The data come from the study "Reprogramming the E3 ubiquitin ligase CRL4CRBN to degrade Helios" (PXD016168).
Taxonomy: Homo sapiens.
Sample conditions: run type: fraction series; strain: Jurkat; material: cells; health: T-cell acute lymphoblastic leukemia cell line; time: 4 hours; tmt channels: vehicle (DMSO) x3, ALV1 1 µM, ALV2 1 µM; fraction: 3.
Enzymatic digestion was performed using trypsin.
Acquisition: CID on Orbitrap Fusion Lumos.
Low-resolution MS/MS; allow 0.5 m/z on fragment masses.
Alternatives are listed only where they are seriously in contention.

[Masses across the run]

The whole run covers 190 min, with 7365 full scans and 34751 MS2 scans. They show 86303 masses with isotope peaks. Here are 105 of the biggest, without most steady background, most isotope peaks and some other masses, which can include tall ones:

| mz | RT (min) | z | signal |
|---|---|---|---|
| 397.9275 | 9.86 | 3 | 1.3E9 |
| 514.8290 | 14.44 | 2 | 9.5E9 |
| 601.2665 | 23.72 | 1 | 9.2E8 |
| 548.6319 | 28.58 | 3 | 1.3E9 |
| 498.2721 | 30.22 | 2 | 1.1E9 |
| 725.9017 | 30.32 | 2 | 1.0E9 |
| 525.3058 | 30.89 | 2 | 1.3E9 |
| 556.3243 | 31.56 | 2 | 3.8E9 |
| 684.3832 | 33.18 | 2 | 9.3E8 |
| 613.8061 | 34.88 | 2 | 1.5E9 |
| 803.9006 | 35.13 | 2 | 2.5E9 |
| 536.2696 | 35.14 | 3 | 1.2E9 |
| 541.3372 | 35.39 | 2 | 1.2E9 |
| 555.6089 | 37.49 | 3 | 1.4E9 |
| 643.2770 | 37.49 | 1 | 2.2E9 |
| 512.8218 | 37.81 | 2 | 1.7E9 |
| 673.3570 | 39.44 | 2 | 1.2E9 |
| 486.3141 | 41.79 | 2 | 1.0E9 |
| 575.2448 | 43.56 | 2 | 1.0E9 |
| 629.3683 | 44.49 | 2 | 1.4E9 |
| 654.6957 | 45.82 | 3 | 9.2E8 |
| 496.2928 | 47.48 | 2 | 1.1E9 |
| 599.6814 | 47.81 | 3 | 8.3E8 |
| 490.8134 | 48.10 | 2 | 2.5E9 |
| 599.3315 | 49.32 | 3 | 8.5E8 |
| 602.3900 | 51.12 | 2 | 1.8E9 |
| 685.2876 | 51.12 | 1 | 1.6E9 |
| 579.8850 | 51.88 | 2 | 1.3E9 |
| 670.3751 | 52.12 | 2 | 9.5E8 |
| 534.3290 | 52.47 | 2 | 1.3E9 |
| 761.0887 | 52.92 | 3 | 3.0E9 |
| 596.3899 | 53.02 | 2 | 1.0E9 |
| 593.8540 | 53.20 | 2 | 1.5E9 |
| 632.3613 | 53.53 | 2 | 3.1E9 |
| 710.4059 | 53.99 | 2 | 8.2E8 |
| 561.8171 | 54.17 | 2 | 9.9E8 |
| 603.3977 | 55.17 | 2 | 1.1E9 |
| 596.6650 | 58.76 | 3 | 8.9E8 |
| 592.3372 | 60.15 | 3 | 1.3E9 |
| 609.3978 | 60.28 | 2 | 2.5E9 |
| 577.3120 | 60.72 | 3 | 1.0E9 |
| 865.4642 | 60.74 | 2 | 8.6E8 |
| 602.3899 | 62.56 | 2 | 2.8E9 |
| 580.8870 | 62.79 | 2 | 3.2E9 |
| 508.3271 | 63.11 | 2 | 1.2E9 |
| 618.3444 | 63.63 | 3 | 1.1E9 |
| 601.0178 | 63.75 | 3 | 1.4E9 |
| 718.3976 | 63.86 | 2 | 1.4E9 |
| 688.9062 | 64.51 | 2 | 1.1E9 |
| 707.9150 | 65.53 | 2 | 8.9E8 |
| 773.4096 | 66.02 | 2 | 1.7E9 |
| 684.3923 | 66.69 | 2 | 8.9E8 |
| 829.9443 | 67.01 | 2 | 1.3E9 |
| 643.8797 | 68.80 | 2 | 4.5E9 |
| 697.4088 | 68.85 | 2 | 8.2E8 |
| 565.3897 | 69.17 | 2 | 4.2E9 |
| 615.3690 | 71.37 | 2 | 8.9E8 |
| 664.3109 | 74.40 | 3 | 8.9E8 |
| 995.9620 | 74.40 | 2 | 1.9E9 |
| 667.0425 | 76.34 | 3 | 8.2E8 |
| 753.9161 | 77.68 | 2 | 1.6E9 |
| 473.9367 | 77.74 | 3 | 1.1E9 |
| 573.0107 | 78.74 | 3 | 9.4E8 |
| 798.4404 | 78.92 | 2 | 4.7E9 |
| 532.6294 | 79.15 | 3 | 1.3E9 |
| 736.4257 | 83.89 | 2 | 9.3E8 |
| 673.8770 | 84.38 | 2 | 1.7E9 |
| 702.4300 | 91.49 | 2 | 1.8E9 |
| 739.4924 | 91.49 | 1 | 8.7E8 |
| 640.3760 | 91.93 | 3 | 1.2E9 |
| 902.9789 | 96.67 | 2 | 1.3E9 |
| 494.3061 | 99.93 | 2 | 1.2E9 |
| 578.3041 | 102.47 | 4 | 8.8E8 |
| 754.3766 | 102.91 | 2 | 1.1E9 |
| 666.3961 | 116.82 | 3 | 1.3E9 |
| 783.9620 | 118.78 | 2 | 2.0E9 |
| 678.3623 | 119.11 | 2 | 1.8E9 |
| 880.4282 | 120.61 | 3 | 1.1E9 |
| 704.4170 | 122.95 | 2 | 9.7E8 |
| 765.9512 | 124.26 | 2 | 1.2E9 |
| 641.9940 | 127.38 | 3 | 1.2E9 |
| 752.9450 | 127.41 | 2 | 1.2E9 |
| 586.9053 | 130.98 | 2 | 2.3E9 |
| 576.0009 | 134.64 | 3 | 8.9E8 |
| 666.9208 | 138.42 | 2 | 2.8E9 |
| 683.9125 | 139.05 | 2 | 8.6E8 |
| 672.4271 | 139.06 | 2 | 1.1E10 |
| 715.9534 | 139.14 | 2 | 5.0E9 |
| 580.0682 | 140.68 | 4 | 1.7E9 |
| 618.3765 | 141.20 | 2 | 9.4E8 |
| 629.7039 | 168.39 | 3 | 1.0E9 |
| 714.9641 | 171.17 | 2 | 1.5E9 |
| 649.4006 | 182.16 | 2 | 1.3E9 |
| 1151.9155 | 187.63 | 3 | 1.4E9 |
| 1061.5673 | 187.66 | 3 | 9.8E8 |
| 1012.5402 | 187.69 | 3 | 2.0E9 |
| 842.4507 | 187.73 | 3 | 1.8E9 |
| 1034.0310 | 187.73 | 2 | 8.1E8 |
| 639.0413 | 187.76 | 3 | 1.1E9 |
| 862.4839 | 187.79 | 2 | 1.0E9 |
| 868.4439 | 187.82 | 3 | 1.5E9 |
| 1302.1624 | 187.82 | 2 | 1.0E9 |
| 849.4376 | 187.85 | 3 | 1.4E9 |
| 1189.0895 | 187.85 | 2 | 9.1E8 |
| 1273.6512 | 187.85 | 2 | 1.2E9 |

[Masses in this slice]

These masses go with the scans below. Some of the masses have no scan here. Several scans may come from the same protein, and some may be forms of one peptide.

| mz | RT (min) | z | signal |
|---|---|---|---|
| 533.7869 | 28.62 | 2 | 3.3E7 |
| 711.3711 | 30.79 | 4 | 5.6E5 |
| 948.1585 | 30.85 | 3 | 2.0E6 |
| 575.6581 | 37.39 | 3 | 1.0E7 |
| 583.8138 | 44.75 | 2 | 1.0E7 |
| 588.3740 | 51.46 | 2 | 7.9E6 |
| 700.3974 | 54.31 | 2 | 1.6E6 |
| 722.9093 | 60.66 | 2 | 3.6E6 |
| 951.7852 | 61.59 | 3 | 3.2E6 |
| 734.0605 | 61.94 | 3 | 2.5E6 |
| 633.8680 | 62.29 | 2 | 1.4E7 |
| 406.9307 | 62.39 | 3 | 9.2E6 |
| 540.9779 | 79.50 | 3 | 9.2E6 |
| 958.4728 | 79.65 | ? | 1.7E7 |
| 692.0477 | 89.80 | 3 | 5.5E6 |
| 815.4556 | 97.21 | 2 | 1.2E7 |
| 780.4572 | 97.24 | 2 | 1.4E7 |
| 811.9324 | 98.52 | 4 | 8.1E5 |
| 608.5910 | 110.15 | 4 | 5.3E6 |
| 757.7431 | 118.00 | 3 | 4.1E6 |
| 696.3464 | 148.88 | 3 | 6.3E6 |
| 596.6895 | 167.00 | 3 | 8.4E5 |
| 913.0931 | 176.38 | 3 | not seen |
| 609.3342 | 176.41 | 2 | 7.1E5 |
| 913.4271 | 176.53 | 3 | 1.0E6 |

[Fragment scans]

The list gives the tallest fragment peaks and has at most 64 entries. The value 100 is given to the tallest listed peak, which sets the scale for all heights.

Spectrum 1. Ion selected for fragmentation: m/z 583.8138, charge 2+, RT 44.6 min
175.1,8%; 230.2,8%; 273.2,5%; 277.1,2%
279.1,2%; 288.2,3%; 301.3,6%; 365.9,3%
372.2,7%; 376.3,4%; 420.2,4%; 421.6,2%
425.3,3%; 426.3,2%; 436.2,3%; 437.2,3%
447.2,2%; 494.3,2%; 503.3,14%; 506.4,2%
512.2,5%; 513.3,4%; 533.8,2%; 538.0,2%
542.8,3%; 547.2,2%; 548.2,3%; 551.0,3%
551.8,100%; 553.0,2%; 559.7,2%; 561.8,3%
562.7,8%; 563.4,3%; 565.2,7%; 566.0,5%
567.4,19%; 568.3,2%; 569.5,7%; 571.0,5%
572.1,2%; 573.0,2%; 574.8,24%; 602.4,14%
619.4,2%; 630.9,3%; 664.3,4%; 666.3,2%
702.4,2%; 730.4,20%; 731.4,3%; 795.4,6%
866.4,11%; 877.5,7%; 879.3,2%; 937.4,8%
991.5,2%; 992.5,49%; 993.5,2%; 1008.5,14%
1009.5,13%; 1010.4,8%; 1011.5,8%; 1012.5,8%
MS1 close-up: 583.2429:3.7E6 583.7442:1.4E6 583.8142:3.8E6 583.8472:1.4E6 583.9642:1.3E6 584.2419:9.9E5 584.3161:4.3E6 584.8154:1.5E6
Peptide: [TMT6plex]-AAMVQFDR, 99%
Source protein: Conserved oligomeric Golgi complex subunit 6 (COG6, Q9Y2V7)
Fragment ions:
y1	175.1
y3	437.2
y4	565.2
y5	664.3
y6	795.4
y7	866.4
b1	301.3
b2	372.2
b3	503.3
b4	602.4
b5	730.4
b6	877.5
b7	992.5
y3-NH3	420.2
y4-NH3	548.2
parent-H2O++	574.8
b5 isotope	731.4
b7 isotope	993.5

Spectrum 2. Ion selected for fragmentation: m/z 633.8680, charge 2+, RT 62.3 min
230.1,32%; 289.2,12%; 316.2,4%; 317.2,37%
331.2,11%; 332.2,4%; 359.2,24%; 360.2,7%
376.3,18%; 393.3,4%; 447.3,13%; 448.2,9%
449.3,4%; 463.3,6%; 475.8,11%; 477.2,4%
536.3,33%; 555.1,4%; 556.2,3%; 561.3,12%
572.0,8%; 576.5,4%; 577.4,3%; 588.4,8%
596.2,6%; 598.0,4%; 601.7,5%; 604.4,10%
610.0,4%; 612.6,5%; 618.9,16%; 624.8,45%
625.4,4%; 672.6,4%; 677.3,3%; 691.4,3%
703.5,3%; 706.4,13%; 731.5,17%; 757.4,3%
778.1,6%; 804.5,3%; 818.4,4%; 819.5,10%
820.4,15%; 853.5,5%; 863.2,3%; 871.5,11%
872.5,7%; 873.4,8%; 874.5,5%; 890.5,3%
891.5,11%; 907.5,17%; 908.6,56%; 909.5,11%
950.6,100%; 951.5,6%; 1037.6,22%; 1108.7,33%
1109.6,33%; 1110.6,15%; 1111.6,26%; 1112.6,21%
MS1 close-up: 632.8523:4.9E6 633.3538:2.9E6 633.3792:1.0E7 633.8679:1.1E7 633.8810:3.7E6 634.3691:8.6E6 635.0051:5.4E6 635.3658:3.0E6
Peptide: [TMT6plex]-SPFAVC[Carbamidomethyl]K[TMT6plex], 90%
Source protein: Exportin-4 (XPO4, Q9C0E2)
Fragment ions:
y1	376.3
y2	536.3
y4	706.4
y5	853.5
y6	950.6
y6++	475.8
b1	317.2
b3	561.3
b5	731.5
b6	891.5
y1-NH3	359.2
b6-H2O	873.4
a1	289.2
a5	703.5
parent-H2O++	624.8
y1-NH3 isotope	360.2
b6-H2O isotope	874.5
y6 isotope	951.5

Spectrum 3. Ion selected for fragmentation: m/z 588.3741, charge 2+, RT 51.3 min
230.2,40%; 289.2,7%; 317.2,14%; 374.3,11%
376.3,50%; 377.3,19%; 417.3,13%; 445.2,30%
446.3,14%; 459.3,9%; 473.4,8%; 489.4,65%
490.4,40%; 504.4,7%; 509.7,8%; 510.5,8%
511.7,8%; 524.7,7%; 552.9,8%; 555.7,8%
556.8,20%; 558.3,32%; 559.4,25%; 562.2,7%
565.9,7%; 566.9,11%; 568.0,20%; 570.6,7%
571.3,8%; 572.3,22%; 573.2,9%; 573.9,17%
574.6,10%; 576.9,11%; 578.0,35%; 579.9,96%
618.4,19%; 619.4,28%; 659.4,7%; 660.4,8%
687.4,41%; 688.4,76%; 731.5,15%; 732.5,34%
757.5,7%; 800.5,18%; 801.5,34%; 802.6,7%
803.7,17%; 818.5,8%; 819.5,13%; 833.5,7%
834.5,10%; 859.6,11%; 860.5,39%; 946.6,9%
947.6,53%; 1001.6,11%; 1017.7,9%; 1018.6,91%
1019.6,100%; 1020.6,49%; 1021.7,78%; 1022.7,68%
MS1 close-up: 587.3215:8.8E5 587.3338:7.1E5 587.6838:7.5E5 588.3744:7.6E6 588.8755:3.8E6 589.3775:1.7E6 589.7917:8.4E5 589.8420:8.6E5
Peptide: [TMT6plex]-SGAIEIK[TMT6plex], 25%; alternatively [TMT6plex]-SGAIIEK[TMT6plex], 25%; alternatively another sequence or form, 50%
The order of two neighbouring residues is in doubt.
Fragment ions (best match):
y1	376.3
y2	489.4
y3	618.4
y4	731.5
y6	859.6
b1	317.2
b2	374.3
b3	445.2
b4	558.3
b5	687.4
b6	800.5
a1	289.2
a3	417.3
a5	659.4

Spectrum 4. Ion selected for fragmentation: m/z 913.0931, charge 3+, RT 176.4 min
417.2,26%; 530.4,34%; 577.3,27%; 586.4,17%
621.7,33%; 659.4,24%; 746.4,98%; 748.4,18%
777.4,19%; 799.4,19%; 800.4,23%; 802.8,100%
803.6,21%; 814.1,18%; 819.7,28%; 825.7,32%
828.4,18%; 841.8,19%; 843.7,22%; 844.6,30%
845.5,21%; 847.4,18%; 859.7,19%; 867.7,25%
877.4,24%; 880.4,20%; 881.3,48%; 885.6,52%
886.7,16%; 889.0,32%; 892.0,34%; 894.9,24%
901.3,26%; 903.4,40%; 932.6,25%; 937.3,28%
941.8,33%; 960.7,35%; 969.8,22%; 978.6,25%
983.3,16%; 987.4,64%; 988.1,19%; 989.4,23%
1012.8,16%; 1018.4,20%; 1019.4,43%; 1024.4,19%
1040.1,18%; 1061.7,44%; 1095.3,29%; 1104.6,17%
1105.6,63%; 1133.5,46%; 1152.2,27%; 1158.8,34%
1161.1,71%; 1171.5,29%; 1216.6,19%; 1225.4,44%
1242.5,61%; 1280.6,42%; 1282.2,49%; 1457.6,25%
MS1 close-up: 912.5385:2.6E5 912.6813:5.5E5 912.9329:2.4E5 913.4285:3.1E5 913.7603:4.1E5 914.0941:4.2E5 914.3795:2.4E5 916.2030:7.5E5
Peptide: [TMT6plex]-C[Carbamidomethyl]QQMC[Carbamidomethyl]SFASQFNSSVSELELR, 99%
Source protein: Serine/threonine-protein kinase SMG1 (SMG1, Q96Q15)
Fragment ions:
y3	417.2
y4	530.4
y5	659.4
y6	746.4
y7	845.5
y8	932.6
y9	1019.4
y10	1133.5
y11	1280.6
y13++	748.4
y16++	901.3
b4	777.4
b5	937.3
b6	1024.4
b7	1171.5
b7++	586.4
b8	1242.5
b10	1457.6
b11++	802.8
b12++	859.7
b13++	903.4
b16++	1040.1
b17++	1104.6
b18++	1161.1
b19++	1225.4
b20++	1282.2
y7-NH3	828.4
b18-H2O++	1152.2
b19-H2O++	1216.6

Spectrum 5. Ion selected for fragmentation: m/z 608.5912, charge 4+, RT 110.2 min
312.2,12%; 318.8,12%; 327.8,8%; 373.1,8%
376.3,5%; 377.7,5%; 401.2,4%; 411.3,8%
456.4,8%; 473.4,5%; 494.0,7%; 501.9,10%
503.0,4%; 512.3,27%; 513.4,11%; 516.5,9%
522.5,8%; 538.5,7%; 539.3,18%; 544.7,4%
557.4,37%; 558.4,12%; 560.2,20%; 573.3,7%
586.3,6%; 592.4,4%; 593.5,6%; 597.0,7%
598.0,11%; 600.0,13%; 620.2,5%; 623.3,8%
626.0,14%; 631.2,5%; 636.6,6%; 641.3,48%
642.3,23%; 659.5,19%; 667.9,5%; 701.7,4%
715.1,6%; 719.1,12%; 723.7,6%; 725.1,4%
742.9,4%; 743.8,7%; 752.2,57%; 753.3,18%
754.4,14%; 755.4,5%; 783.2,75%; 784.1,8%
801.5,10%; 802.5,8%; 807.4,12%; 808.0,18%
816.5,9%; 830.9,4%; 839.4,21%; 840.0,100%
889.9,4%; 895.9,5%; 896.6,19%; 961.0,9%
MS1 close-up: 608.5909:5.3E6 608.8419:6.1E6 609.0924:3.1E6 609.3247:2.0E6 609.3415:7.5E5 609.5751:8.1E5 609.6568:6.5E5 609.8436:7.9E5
Peptide: [TMT6plex]-ILTPFQGQGHGAQLLETVHR, 99%
Source protein: Histone acetyltransferase type B catalytic subunit (HAT1, O14929)
Fragment ions:
y2	312.2
y3	411.3
y4	512.3
y5	641.3
y14++	752.2
y14+++	501.9
y17+++	626.0
b2	456.4
b3	557.4
b5	801.5
b12++	719.1
b13++	783.2
b14++	839.4
b16++	961.0
y5-H2O	623.3
y12++ or y18+++	659.5
y4 isotope	513.4
b3 isotope	558.4
y5 isotope	642.3

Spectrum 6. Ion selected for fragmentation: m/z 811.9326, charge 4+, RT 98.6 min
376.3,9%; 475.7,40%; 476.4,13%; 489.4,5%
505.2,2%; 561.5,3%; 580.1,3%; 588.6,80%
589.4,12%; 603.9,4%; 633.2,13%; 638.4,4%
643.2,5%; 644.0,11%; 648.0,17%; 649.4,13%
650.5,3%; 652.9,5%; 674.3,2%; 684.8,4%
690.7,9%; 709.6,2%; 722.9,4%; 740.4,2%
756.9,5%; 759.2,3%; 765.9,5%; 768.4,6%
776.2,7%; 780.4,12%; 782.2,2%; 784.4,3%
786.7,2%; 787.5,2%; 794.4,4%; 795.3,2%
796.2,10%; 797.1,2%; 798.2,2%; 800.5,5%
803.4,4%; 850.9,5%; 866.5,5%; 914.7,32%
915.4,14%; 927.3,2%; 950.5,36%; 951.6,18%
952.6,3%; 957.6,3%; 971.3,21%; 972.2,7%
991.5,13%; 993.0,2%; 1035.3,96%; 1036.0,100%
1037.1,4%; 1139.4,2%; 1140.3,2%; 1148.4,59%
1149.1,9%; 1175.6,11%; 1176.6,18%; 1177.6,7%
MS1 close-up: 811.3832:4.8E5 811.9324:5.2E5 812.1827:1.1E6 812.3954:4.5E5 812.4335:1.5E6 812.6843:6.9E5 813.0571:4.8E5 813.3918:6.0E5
Peptide: [TMT6plex]-ELQQ[Deamidated]AQTTRPESTQIQPQPGFC[Carbamidomethyl]IK[TMT6plex], 30%; alternatively [TMT6plex]-ELQ[Deamidated]QAQTTRPESTQIQPQPGFC[Carbamidomethyl]IK[TMT6plex], 25%; alternatively [TMT6plex]-ELQQAQ[Deamidated]TTRPESTQIQPQPGFC[Carbamidomethyl]IK[TMT6plex], 20%; alternatively [TMT6plex]-ELQQAQTTR[Deamidated]PESTQIQPQPGFC[Carbamidomethyl]IK[TMT6plex], 5%; alternatively another sequence or form, 20%
The site of the modification is ambiguous.
Source protein: PIH1 domain-containing protein 1 (PIH1D1, Q9NWS0)
Fragment ions (best match):
y1	376.3
y2	489.4
y3	649.4
y6	950.5
y6++	475.7
y8	1175.6
y8++	588.6
b9++	644.0
b11++	756.9
b13++	850.9
b14++	914.7
b16++	1035.3
b18++	1148.4
y3 isotope	650.5
y6 isotope	951.6

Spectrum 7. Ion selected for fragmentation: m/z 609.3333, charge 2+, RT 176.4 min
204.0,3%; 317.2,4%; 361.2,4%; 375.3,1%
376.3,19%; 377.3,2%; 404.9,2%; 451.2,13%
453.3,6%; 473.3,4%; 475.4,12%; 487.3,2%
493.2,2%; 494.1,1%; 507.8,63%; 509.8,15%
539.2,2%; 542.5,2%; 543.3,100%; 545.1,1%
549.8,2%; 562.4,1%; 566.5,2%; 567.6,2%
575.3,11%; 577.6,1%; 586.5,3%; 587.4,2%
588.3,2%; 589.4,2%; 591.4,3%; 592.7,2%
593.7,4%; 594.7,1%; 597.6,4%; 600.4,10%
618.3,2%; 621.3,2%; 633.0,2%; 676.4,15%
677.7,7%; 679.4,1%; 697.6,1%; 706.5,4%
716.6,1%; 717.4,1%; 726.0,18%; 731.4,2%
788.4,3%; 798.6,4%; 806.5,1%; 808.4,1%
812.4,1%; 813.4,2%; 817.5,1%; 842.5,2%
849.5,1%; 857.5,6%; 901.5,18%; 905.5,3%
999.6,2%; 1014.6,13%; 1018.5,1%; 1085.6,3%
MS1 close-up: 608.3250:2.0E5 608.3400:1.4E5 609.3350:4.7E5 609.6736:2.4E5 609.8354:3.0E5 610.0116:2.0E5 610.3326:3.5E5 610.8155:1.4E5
Peptide: [TMT6plex]-MPC[Carbamidomethyl]LGLLAN, 90%
Source protein: Protein CIP2A (CIP2A, Q8TCG1)
Fragment ions:
y2	204.0
y3	317.2
y8	857.5
b1	361.2
b5	788.4
b6	901.5
b7	1014.6
b8	1085.6

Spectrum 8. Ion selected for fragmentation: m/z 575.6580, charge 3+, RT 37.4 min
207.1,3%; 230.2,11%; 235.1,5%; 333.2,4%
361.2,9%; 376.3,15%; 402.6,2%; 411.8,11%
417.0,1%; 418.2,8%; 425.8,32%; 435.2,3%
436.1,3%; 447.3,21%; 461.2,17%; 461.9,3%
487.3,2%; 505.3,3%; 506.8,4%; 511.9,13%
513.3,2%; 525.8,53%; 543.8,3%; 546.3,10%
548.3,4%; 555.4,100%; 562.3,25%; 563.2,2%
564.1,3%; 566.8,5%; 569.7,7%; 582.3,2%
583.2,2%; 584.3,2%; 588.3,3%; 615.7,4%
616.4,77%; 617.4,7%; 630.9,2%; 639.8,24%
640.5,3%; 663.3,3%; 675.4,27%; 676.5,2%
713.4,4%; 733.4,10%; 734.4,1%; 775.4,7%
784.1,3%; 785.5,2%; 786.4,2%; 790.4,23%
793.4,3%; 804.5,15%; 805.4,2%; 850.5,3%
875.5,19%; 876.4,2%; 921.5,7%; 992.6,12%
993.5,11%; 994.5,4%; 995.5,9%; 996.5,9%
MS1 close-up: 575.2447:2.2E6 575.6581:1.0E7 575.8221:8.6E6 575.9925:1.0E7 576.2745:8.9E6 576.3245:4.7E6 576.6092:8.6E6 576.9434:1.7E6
Peptide: [TMT6plex]-SLGEPHAELDAK[TMT6plex], 99%
Source protein: PIH1 domain-containing protein 1 (PIH1D1, Q9NWS0)
Fragment ions:
y1	376.3
y2	447.3
y3	562.3
y4	675.4
y5	804.5
y6	875.5
y7++	506.8
y8++	555.4
b3	487.3
b4	616.4
b5	713.4
b6	850.5
b6++	425.8
b7	921.5
b7++	461.2
b8++	525.8
b9++	582.3
y7-NH3	995.5
y8-H2O++	546.3
a4	588.3
y3 isotope	563.2
b4 isotope	617.4
y4 isotope	676.5
y5 isotope	805.4
y6 isotope	876.4

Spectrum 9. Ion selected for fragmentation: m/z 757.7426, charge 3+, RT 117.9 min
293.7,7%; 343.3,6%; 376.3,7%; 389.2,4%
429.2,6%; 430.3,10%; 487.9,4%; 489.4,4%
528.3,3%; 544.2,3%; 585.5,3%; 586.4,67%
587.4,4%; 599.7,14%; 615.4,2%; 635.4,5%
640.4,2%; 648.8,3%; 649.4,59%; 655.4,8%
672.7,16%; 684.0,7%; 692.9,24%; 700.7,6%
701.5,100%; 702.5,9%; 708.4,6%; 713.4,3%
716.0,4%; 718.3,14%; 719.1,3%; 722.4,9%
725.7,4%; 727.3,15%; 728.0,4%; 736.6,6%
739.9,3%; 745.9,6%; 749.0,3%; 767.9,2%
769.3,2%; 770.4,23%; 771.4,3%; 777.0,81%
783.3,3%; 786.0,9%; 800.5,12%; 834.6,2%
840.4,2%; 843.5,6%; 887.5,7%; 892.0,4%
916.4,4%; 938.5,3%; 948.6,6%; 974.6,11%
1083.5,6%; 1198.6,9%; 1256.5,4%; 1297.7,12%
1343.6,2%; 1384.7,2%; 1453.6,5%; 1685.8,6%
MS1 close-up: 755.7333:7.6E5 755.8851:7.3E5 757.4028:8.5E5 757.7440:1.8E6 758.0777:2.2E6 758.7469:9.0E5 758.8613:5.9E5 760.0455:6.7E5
Peptide: [TMT6plex]-LSPQDPSEDVSSVDPLK[TMT6plex], 99%
Source protein: HCLS1-binding protein 3 (HS1BP3, Q53T59)
Fragment ions:
y1	376.3
y2	489.4
y3	586.4
y3++	293.7
y4	701.5
y5	800.5
y6	887.5
y7	974.6
y7++	487.9
b1	343.3
b2	430.3
b4	655.4
b5	770.4
b8	1083.5
b9	1198.6
b9++	599.7
b10	1297.7
b10++	649.4
b11	1384.7
b11++	692.9
b12++	736.6
b13++	786.0
b14	1685.8
b14++	843.5
b15++	892.0
b16++	948.6
y8-H2O++	528.3
b10-H2O++	640.4
b11-H2O++	684.0
b12-H2O++	727.3
b13-H2O++	777.0
y3 isotope	587.4
y4 isotope	702.5
b5 isotope	771.4

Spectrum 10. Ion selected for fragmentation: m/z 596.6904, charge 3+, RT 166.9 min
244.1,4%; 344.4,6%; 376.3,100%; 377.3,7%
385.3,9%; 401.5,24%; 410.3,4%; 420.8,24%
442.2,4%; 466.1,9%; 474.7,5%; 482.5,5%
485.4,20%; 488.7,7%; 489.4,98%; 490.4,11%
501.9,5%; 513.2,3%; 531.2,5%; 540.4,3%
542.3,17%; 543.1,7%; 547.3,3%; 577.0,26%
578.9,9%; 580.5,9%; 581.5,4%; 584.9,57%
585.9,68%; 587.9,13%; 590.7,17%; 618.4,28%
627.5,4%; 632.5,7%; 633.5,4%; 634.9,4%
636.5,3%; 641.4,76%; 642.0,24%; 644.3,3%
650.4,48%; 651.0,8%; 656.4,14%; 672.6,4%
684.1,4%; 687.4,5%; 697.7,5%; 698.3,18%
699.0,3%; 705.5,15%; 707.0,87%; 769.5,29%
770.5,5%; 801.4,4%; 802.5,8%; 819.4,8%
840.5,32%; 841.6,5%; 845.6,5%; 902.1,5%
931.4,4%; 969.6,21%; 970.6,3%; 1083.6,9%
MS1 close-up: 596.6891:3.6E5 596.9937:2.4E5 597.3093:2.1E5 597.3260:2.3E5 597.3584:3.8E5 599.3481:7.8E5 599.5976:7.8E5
Peptide: [TMT6plex]-LEALLAENSELK[TMT6plex], 99%
Source protein: Cyclic AMP-dependent transcription factor ATF-6 beta (ATF6B, Q99941)
Fragment ions:
y1	376.3
y2	489.4
y3	618.4
y4	705.5
y5	819.4
y5++	410.3
b4	656.4
b5	769.5
b5++	385.3
b6	840.5
b6++	420.8
b7	969.6
b7++	485.4
b8	1083.6
b8++	542.3
b9++	585.9
b10++	650.4
b11++	707.0
y4-H2O	687.4
y5-H2O	801.4
y5-NH3	802.5
b9-H2O++	577.0
b10-H2O++	641.4
parent-H2O+++	590.7
y1 isotope	377.3
y2 isotope	490.4
b5 isotope	770.5
b6 isotope	841.6
b7 isotope	970.6

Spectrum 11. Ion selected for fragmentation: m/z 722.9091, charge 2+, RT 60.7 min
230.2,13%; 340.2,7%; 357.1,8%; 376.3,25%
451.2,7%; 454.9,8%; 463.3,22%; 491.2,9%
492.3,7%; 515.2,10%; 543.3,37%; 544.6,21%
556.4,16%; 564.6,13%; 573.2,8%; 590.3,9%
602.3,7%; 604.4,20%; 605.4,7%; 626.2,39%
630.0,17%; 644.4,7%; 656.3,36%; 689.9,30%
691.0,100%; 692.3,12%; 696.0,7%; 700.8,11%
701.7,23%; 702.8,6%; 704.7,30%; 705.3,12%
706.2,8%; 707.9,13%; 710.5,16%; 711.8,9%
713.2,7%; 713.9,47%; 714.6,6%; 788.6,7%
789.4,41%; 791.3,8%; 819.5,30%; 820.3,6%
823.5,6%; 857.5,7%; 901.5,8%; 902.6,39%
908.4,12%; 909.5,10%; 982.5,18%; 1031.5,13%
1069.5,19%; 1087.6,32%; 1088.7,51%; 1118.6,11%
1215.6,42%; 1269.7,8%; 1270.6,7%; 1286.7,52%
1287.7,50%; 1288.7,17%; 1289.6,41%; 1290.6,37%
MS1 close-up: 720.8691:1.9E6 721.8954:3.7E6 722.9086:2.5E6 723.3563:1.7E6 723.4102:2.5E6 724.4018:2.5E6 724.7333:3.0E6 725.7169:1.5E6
Peptide: [TMT6plex]-PSELYYSK[TMT6plex], 99%
Source protein: Serine/threonine-protein kinase SMG1 (SMG1, Q96Q15)
Fragment ions:
y1	376.3
y2	463.3
y3	626.2
y4	789.4
y5	902.6
y6	1031.5
y7	1118.6
b3	543.3
b4	656.3
b5	819.5
b6	982.5
b7	1069.5
a3	515.2
parent-H2O++	713.9
b5 isotope	820.3

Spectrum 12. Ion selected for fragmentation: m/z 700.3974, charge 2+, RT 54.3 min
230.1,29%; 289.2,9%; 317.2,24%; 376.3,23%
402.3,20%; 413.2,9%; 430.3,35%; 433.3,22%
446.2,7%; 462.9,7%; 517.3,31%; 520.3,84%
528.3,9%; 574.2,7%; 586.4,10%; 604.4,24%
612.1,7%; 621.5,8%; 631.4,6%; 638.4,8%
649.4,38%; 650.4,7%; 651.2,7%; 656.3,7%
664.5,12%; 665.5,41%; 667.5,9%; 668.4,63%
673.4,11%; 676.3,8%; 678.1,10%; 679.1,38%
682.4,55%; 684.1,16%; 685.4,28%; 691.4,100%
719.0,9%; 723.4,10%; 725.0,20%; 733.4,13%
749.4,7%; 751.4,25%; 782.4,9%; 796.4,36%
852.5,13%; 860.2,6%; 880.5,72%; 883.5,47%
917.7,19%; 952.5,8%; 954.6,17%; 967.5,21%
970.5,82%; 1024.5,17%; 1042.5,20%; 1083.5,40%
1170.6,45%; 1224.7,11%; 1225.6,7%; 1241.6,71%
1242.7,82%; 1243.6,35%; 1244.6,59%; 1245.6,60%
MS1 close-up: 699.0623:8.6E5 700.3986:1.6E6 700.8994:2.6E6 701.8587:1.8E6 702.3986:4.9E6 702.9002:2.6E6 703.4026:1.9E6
Peptide: [TMT6plex]-SLSSFESGK[TMT6plex], 99%
Source protein: Serine/threonine-protein kinase SMG1 (SMG1, Q96Q15)
Fragment ions:
y1	376.3
y2	433.3
y3	520.3
y4	649.4
y5	796.4
y6	883.5
y7	970.5
y8	1083.5
b1	317.2
b2	430.3
b3	517.3
b4	604.4
b5	751.4
b6	880.5
b7	967.5
b8	1024.5
y4-H2O	631.4
y7-H2O	952.5
b2-NH3	413.2
b4-H2O	586.4
b5-H2O	733.4
a1	289.2
a2	402.3
a5	723.4
a6	852.5
parent-H2O++	691.4
y4 isotope	650.4

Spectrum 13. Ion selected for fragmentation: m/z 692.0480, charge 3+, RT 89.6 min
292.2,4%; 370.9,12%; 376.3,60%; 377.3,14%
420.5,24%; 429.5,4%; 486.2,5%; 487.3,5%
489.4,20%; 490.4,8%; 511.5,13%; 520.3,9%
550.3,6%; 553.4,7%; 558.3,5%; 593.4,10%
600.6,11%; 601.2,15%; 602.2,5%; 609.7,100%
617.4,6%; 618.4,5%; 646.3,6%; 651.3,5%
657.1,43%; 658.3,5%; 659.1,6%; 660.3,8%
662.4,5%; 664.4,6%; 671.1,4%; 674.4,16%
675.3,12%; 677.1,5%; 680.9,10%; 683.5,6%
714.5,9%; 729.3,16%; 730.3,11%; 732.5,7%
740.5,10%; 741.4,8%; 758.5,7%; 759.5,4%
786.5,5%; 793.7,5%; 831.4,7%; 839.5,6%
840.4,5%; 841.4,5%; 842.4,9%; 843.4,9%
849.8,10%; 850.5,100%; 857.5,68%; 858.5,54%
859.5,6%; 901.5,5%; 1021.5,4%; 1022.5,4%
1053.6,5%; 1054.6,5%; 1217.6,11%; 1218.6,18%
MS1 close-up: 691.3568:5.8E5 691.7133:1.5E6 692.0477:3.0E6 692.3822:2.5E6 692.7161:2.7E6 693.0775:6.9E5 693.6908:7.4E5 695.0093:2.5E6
Peptide: [TMT6plex]-QEAVTVPVC[Carbamidomethyl]EDQLK[TMT6plex], 99%
Source protein: Serine/threonine-protein kinase SMG1 (SMG1, Q96Q15)
Fragment ions:
y1	376.3
y2	489.4
y3	617.4
y4	732.5
y6	1021.5
y6++	511.5
y8	1217.6
y8++	609.7
b3	558.3
b5	758.5
b6	857.5
b8	1053.6
b11++	729.3
y4-H2O	714.5
b5-H2O	740.5
b6-H2O	839.5
b13++ or y13-H2O++	849.8
y1 isotope	377.3
y2 isotope	490.4

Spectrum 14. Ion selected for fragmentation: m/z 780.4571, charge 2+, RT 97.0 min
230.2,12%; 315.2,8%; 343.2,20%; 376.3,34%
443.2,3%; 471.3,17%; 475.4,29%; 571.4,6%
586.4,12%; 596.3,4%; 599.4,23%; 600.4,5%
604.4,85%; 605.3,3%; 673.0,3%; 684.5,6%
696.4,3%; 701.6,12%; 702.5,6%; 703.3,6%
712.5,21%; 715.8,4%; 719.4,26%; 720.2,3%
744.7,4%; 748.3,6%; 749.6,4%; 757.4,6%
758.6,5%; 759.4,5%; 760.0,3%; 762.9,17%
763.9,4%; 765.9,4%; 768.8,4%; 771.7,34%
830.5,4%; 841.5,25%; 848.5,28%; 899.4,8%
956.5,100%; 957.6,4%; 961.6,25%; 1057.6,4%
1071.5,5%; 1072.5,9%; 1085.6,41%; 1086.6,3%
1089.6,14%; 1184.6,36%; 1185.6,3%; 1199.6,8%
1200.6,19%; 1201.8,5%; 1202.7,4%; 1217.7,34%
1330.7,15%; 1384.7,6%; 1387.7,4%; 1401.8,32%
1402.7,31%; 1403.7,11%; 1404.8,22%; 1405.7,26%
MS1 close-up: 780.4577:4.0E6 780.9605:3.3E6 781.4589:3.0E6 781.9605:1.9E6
Peptide: [TMT6plex]-IQQLEDEVK[TMT6plex], 99%
Source protein: Serine/threonine-protein kinase SMG1 (SMG1, Q96Q15)
Fragment ions:
y1	376.3
y2	475.4
y3	604.4
y4	719.4
y5	848.5
y6	961.6
y7	1089.6
y8	1217.7
b1	343.2
b2	471.3
b3	599.4
b4	712.5
b5	841.5
b6	956.5
b7	1085.6
b8	1184.6
y3-H2O	586.4
y5-H2O	830.5
y7-H2O	1071.5
y7-NH3	1072.5
y8-H2O	1199.6
y8-NH3	1200.6
a1	315.2
a2	443.2
a3	571.4
a4	684.5
a7	1057.6
parent-H2O++	771.7
b3 isotope	600.4
y3 isotope	605.3
y4 isotope	720.2
b6 isotope	957.6
b7 isotope	1086.6
b8 isotope	1185.6
y8-NH3 isotope	1201.8

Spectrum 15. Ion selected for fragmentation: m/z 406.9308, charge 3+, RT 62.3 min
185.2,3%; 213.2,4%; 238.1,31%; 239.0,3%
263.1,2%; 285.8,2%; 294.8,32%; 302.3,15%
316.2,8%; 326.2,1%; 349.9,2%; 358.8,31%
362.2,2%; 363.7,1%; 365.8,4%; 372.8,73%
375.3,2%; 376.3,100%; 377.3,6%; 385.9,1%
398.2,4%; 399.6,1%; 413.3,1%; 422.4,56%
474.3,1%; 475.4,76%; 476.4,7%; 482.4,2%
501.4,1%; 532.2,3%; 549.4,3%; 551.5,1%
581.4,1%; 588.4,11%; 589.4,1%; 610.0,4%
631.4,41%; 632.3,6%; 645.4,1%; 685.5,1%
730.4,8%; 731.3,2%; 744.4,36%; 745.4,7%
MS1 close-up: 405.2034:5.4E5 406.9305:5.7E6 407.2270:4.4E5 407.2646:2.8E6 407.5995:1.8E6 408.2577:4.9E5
Peptide: LRDFVLVK[TMT6plex], 85%; alternatively [TMT6plex]-SSQVIVK[TMT6plex], 5%
The evidence is split between these peptides.
Source protein: Histone acetyltransferase type B catalytic subunit (HAT1, O14929)
Fragment ions (best match):
y1	376.3
y2	475.4
y2++	238.1
y3	588.4
y3++	294.8
b4	532.2
b5	631.4
b5++	316.2
b6	744.4
b6++	372.8
b7++	422.4
y1 isotope	377.3
y2 isotope	476.4
y3 isotope	589.4
b5 isotope	632.3
b6 isotope	745.4

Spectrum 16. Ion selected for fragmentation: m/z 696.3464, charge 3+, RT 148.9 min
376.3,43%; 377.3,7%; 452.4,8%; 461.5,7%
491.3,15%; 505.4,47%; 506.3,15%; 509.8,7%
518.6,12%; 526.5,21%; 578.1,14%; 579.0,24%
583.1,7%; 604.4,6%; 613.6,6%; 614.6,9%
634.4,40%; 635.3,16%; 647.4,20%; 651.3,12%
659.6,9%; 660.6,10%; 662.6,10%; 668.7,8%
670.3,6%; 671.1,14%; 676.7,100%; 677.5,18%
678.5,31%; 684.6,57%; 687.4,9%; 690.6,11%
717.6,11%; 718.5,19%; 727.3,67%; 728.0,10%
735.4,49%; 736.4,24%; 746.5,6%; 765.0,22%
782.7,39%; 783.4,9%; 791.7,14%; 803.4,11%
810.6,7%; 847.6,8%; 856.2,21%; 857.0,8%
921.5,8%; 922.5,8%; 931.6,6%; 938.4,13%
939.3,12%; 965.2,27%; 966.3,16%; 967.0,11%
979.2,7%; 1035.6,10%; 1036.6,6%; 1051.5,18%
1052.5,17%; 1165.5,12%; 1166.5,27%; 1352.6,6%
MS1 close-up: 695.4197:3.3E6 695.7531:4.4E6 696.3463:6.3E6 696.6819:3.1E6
Peptide: [TMT6plex]-MGDFEEINWTEEK[TMT6plex] via the M+1 peak, 98%
Source protein: GON-4-like protein (GON4L, Q3T8J9)
Fragment ions:
y1	376.3
y2	505.4
y3	634.4
y4	735.4
y5	921.5
y6	1035.6
y6++	518.6
b6	938.4
b7	1051.5
b7++	526.5
b8	1165.5
b9++	676.7
b10++	727.3
b11++	791.7
b12++	856.2
y1 isotope	377.3
y2 isotope	506.3
y3 isotope	635.3
y4 isotope	736.4
y6 isotope	1036.6

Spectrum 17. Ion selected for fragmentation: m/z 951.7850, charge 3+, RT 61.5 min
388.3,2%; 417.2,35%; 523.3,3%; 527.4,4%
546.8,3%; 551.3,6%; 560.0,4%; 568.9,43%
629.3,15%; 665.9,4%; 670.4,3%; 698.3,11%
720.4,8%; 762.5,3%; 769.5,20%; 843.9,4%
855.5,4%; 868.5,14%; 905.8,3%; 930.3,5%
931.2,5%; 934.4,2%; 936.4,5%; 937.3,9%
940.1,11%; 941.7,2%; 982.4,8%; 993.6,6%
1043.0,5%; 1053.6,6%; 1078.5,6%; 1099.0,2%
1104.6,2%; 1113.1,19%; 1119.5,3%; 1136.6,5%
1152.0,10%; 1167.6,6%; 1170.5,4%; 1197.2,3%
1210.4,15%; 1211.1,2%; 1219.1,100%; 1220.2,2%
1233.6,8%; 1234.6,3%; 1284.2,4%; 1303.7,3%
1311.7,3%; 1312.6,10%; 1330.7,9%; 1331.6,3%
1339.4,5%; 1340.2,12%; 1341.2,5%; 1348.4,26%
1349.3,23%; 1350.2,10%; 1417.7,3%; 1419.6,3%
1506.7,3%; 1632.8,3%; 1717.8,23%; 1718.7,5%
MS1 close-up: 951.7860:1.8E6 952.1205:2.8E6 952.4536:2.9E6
Peptide: [TMT6plex]-GTYFAVNANYSANDTYSRPDANGR, 99%
Source protein: Protein mono-ADP-ribosyltransferase PARP14 (PARP14, Q460N5)
Fragment ions:
y4	417.2
y6	629.3
y10	1136.6
y10++	568.9
y14++	762.5
y15++	843.9
y17++	936.4
y18++	993.6
y19++	1043.0
y20++	1078.5
y21++	1152.0
y23++	1284.2
b2	388.3
b3	551.3
b4	698.3
b5	769.5
b6	868.5
b8	1053.6
b9	1167.6
b10	1330.7
b11	1417.7
b14	1717.8
b18++	1113.1
b20++	1219.1
b22++	1311.7
b23++	1340.2
y8-NH3	855.5
y10-NH3	1119.5
y14-NH3	1506.7
b20-H2O++	1210.4
a3	523.3
a4	670.4
b10 isotope	1331.6
b14 isotope	1718.7

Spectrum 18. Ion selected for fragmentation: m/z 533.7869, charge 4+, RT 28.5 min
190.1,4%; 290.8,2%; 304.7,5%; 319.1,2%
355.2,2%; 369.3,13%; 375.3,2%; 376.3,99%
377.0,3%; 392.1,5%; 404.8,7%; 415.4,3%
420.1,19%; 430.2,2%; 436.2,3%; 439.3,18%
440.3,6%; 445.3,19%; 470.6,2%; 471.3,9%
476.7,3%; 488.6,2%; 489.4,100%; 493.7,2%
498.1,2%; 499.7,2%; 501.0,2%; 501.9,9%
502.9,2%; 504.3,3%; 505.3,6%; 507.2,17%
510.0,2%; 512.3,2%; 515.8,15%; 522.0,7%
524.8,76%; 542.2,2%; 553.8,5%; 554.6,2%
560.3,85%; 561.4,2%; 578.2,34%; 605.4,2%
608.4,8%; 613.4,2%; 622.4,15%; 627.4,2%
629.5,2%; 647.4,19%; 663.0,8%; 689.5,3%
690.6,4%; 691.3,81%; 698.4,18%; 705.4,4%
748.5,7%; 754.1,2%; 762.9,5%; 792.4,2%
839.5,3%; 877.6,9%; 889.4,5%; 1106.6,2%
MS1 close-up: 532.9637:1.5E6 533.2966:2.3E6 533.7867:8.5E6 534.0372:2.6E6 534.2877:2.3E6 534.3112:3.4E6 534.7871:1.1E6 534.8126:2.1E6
Peptide: [TMT6plex]-LQHEAAVQHPSSIIGC[Carbamidomethyl]R, 99%
Source protein: Queuosine-tRNA galactosyltransferase (B3GNTL1, Q67FW5)
Fragment ions:
y3	392.1
y4	505.3
y6	705.4
y8	889.4
y8++	445.3
y10++	578.2
y11++	627.4
y12++	663.0
y13++	698.4
y14++	762.9
b2	471.3
b3	608.4
b4++	369.3
b5++	404.8
b8	1106.6
b8++	553.8
b9++	622.4

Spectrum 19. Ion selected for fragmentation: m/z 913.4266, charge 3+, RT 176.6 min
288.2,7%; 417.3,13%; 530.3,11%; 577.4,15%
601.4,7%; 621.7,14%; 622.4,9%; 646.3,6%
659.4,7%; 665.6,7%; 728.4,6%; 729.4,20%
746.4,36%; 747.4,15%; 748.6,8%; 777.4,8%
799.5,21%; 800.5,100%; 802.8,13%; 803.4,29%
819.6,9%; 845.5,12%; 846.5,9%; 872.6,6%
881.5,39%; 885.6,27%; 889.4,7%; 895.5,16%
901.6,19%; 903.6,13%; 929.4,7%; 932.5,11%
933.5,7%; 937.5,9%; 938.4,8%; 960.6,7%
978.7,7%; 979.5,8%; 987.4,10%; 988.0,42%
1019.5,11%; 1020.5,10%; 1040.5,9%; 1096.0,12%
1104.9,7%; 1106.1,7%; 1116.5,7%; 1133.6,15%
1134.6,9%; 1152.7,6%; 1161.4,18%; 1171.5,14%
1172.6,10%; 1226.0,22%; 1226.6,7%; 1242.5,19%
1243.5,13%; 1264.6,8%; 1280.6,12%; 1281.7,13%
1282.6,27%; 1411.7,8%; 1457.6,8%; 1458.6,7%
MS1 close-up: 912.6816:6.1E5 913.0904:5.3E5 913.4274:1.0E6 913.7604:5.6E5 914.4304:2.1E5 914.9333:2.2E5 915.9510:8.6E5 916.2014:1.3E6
Peptide: [TMT6plex]-C[Carbamidomethyl]QQMC[Carbamidomethyl]SFASQFNSSVSELELR via the M+1 peak, 85%; alternatively [TMT6plex]-C[Carbamidomethyl]QQMC[Carbamidomethyl]SFASQFN[Deamidated]SSVSELELR, 10%
Deamidation and a 13C precursor both add about 1 Da.
Source protein: Serine/threonine-protein kinase SMG1 (SMG1, Q96Q15)
Fragment ions (best match):
y2	288.2
y3	417.3
y4	530.3
y5	659.4
y6	746.4
y7	845.5
y8	932.5
y9	1019.5
y10	1133.6
y11	1280.6
b3	646.3
b4	777.4
b5	937.5
b7	1171.5
b8	1242.5
b10	1457.6
b11++	802.8
b13++	903.6
b18++	1161.4
b19++	1226.0
y6-H2O	728.4
y10-NH3	1116.5
b10++ or y6-NH3	729.4
y6 isotope	747.4
y8 isotope	933.5
y10 isotope	1134.6
b7 isotope	1172.6
b8 isotope	1243.5
b10 isotope	1458.6

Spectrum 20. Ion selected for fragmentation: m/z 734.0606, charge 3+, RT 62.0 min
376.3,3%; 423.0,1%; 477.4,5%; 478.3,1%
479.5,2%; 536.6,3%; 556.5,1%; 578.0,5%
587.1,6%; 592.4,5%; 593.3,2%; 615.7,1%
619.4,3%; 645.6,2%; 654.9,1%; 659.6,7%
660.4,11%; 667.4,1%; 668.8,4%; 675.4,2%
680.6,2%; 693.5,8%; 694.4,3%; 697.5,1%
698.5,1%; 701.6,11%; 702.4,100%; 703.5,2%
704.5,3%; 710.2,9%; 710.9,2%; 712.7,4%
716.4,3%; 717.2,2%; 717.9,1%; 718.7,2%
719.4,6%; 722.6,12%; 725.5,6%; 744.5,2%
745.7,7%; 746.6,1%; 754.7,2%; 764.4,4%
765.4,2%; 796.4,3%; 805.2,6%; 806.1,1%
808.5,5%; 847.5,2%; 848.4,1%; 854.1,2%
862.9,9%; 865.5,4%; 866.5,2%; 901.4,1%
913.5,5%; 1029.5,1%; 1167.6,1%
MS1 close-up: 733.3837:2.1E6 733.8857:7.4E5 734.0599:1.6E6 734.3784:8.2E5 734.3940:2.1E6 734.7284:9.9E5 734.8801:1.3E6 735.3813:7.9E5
Peptide: [TMT6plex]-HYTVNLNTYTATDTK[TMT6plex], 99%
Source protein: Protein mono-ADP-ribosyltransferase PARP14 (PARP14, Q460N5)
Fragment ions:
y1	376.3
y2	477.4
y3	592.4
y4	693.5
y5	764.4
y6	865.5
b13++	862.9
a4	702.4
b10-H2O++ or b10-NH3++	710.2
y2 isotope	478.3
y3 isotope	593.3
y4 isotope	694.4
y5 isotope	765.4
y6 isotope	866.5

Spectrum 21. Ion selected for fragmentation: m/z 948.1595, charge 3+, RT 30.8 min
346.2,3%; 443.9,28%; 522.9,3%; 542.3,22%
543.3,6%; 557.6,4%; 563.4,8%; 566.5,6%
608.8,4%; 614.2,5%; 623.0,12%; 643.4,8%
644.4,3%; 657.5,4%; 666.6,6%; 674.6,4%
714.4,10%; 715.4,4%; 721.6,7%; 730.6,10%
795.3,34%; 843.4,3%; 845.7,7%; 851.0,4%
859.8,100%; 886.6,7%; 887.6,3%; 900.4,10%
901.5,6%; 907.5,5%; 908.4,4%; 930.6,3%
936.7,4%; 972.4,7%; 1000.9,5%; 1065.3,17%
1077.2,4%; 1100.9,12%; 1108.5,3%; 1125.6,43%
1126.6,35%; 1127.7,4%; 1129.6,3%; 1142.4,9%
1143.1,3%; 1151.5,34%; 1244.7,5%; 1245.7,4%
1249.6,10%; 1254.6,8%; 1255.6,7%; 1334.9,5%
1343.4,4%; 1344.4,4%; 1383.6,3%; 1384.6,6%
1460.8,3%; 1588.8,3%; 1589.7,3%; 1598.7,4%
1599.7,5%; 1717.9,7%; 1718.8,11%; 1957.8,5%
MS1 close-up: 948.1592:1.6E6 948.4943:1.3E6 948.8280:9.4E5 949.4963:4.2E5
Peptide: [TMT6plex]-SK[TMT6plex]PDASSISQEEPQGEATPVGNR, 99%
Source protein: Zinc finger and SCAN domain-containing protein 5A (ZSCAN5A, Q9BUG6) (or a close relative)
Fragment ions:
y3	346.2
y5	542.3
y6	643.4
y7	714.4
y8	843.4
y9	900.4
y11	1125.6
y11++	563.4
y12	1254.6
y13	1383.6
y15	1598.7
b4	886.6
b4++	443.9
b6++	522.9
b7++	566.5
b8	1244.7
b8++	623.0
b9++	666.6
b10++	730.6
b11	1588.8
b11++	795.3
b12	1717.9
b12++	859.8
b16++	1065.3
b17++	1100.9
b18++	1151.5
b20++	1249.6
b22++	1334.9
y11-NH3	1108.5
b2-NH3	657.5
b18-H2O++	1142.4
y5 isotope	543.3
y6 isotope	644.4
y7 isotope	715.4
b4 isotope	887.6
y9 isotope	901.5
y11 isotope	1126.6
b8 isotope	1245.7
y12 isotope	1255.6
b11 isotope	1589.7

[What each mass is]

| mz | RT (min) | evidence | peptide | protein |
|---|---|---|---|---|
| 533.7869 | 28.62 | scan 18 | [TMT6plex]-LQHEAAVQHPSSIIGC[Carbamidomethyl]R | B3GNTL1 |
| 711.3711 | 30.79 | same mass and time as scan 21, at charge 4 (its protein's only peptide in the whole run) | [TMT6plex]-SK[TMT6plex]PDASSISQEEPQGEATPVGNR | ZSCAN5A (or a close relative) (rests on one peptide) |
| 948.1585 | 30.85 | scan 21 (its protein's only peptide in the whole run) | [TMT6plex]-SK[TMT6plex]PDASSISQEEPQGEATPVGNR | ZSCAN5A (or a close relative) (rests on one peptide) |
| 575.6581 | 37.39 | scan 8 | [TMT6plex]-SLGEPHAELDAK[TMT6plex] | PIH1D1 |
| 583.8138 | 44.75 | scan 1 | [TMT6plex]-AAMVQFDR | COG6 |
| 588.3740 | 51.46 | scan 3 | [TMT6plex]-SGAIEIK[TMT6plex] (only a guess) | - |
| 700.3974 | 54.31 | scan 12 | [TMT6plex]-SLSSFESGK[TMT6plex] | SMG1 |
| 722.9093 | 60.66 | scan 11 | [TMT6plex]-PSELYYSK[TMT6plex] | SMG1 |
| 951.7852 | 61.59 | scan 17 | [TMT6plex]-GTYFAVNANYSANDTYSRPDANGR | PARP14 |
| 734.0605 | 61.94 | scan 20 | [TMT6plex]-HYTVNLNTYTATDTK[TMT6plex] | PARP14 |
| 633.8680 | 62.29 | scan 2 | [TMT6plex]-SPFAVC[Carbamidomethyl]K[TMT6plex] | XPO4 |
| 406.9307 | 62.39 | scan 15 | LRDFVLVK[TMT6plex] | HAT1 |
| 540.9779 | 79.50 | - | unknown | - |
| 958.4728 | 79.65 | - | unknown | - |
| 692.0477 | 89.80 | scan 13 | [TMT6plex]-QEAVTVPVC[Carbamidomethyl]EDQLK[TMT6plex] | SMG1 |
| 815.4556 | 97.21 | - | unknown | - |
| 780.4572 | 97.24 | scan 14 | [TMT6plex]-IQQLEDEVK[TMT6plex] | SMG1 |
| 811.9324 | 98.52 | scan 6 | [TMT6plex]-ELQQ[Deamidated]AQTTRPESTQIQPQPGFC[Carbamidomethyl]IK[TMT6plex] (site uncertain) | PIH1D1 |
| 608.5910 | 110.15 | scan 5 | [TMT6plex]-ILTPFQGQGHGAQLLETVHR | HAT1 |
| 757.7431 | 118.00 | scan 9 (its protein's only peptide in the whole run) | [TMT6plex]-LSPQDPSEDVSSVDPLK[TMT6plex] | HS1BP3 (rests on one peptide) |
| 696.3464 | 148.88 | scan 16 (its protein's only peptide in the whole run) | [TMT6plex]-MGDFEEINWTEEK[TMT6plex] via the M+1 peak | GON4L (rests on one peptide) |
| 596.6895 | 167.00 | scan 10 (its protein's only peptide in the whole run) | [TMT6plex]-LEALLAENSELK[TMT6plex] | ATF6B (rests on one peptide) |
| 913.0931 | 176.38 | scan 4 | [TMT6plex]-C[Carbamidomethyl]QQMC[Carbamidomethyl]SFASQFNSSVSELELR | SMG1 |
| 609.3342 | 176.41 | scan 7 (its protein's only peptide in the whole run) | [TMT6plex]-MPC[Carbamidomethyl]LGLLAN | CIP2A (rests on one peptide) |
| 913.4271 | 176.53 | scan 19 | [TMT6plex]-C[Carbamidomethyl]QQMC[Carbamidomethyl]SFASQFNSSVSELELR via the M+1 peak | SMG1 |

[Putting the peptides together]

- Scans 4, 11, 12, 13, 14 and 19: 5 peptides of Serine/threonine-protein kinase SMG1 (SMG1, Q96Q15). These scans cover residues 1233-1241, 1981-1989, 2249-2256, 2730-2743 and 3333-3353 of its 3661 residues.
- Scans 5 and 15: 2 peptides of Histone acetyltransferase type B catalytic subunit (HAT1, O14929). These scans cover residues 243-262 and 285-292 of its 419 residues.
- Scans 6 and 8: 2 peptides of PIH1 domain-containing protein 1 (PIH1D1, Q9NWS0). These scans cover residues 34-57 and 102-113 of its 290 residues.
- Scans 17 and 20: 2 peptides of Protein mono-ADP-ribosyltransferase PARP14 (PARP14, Q460N5). These scans cover residues 1575-1589 and 1712-1735 of its 1801 residues.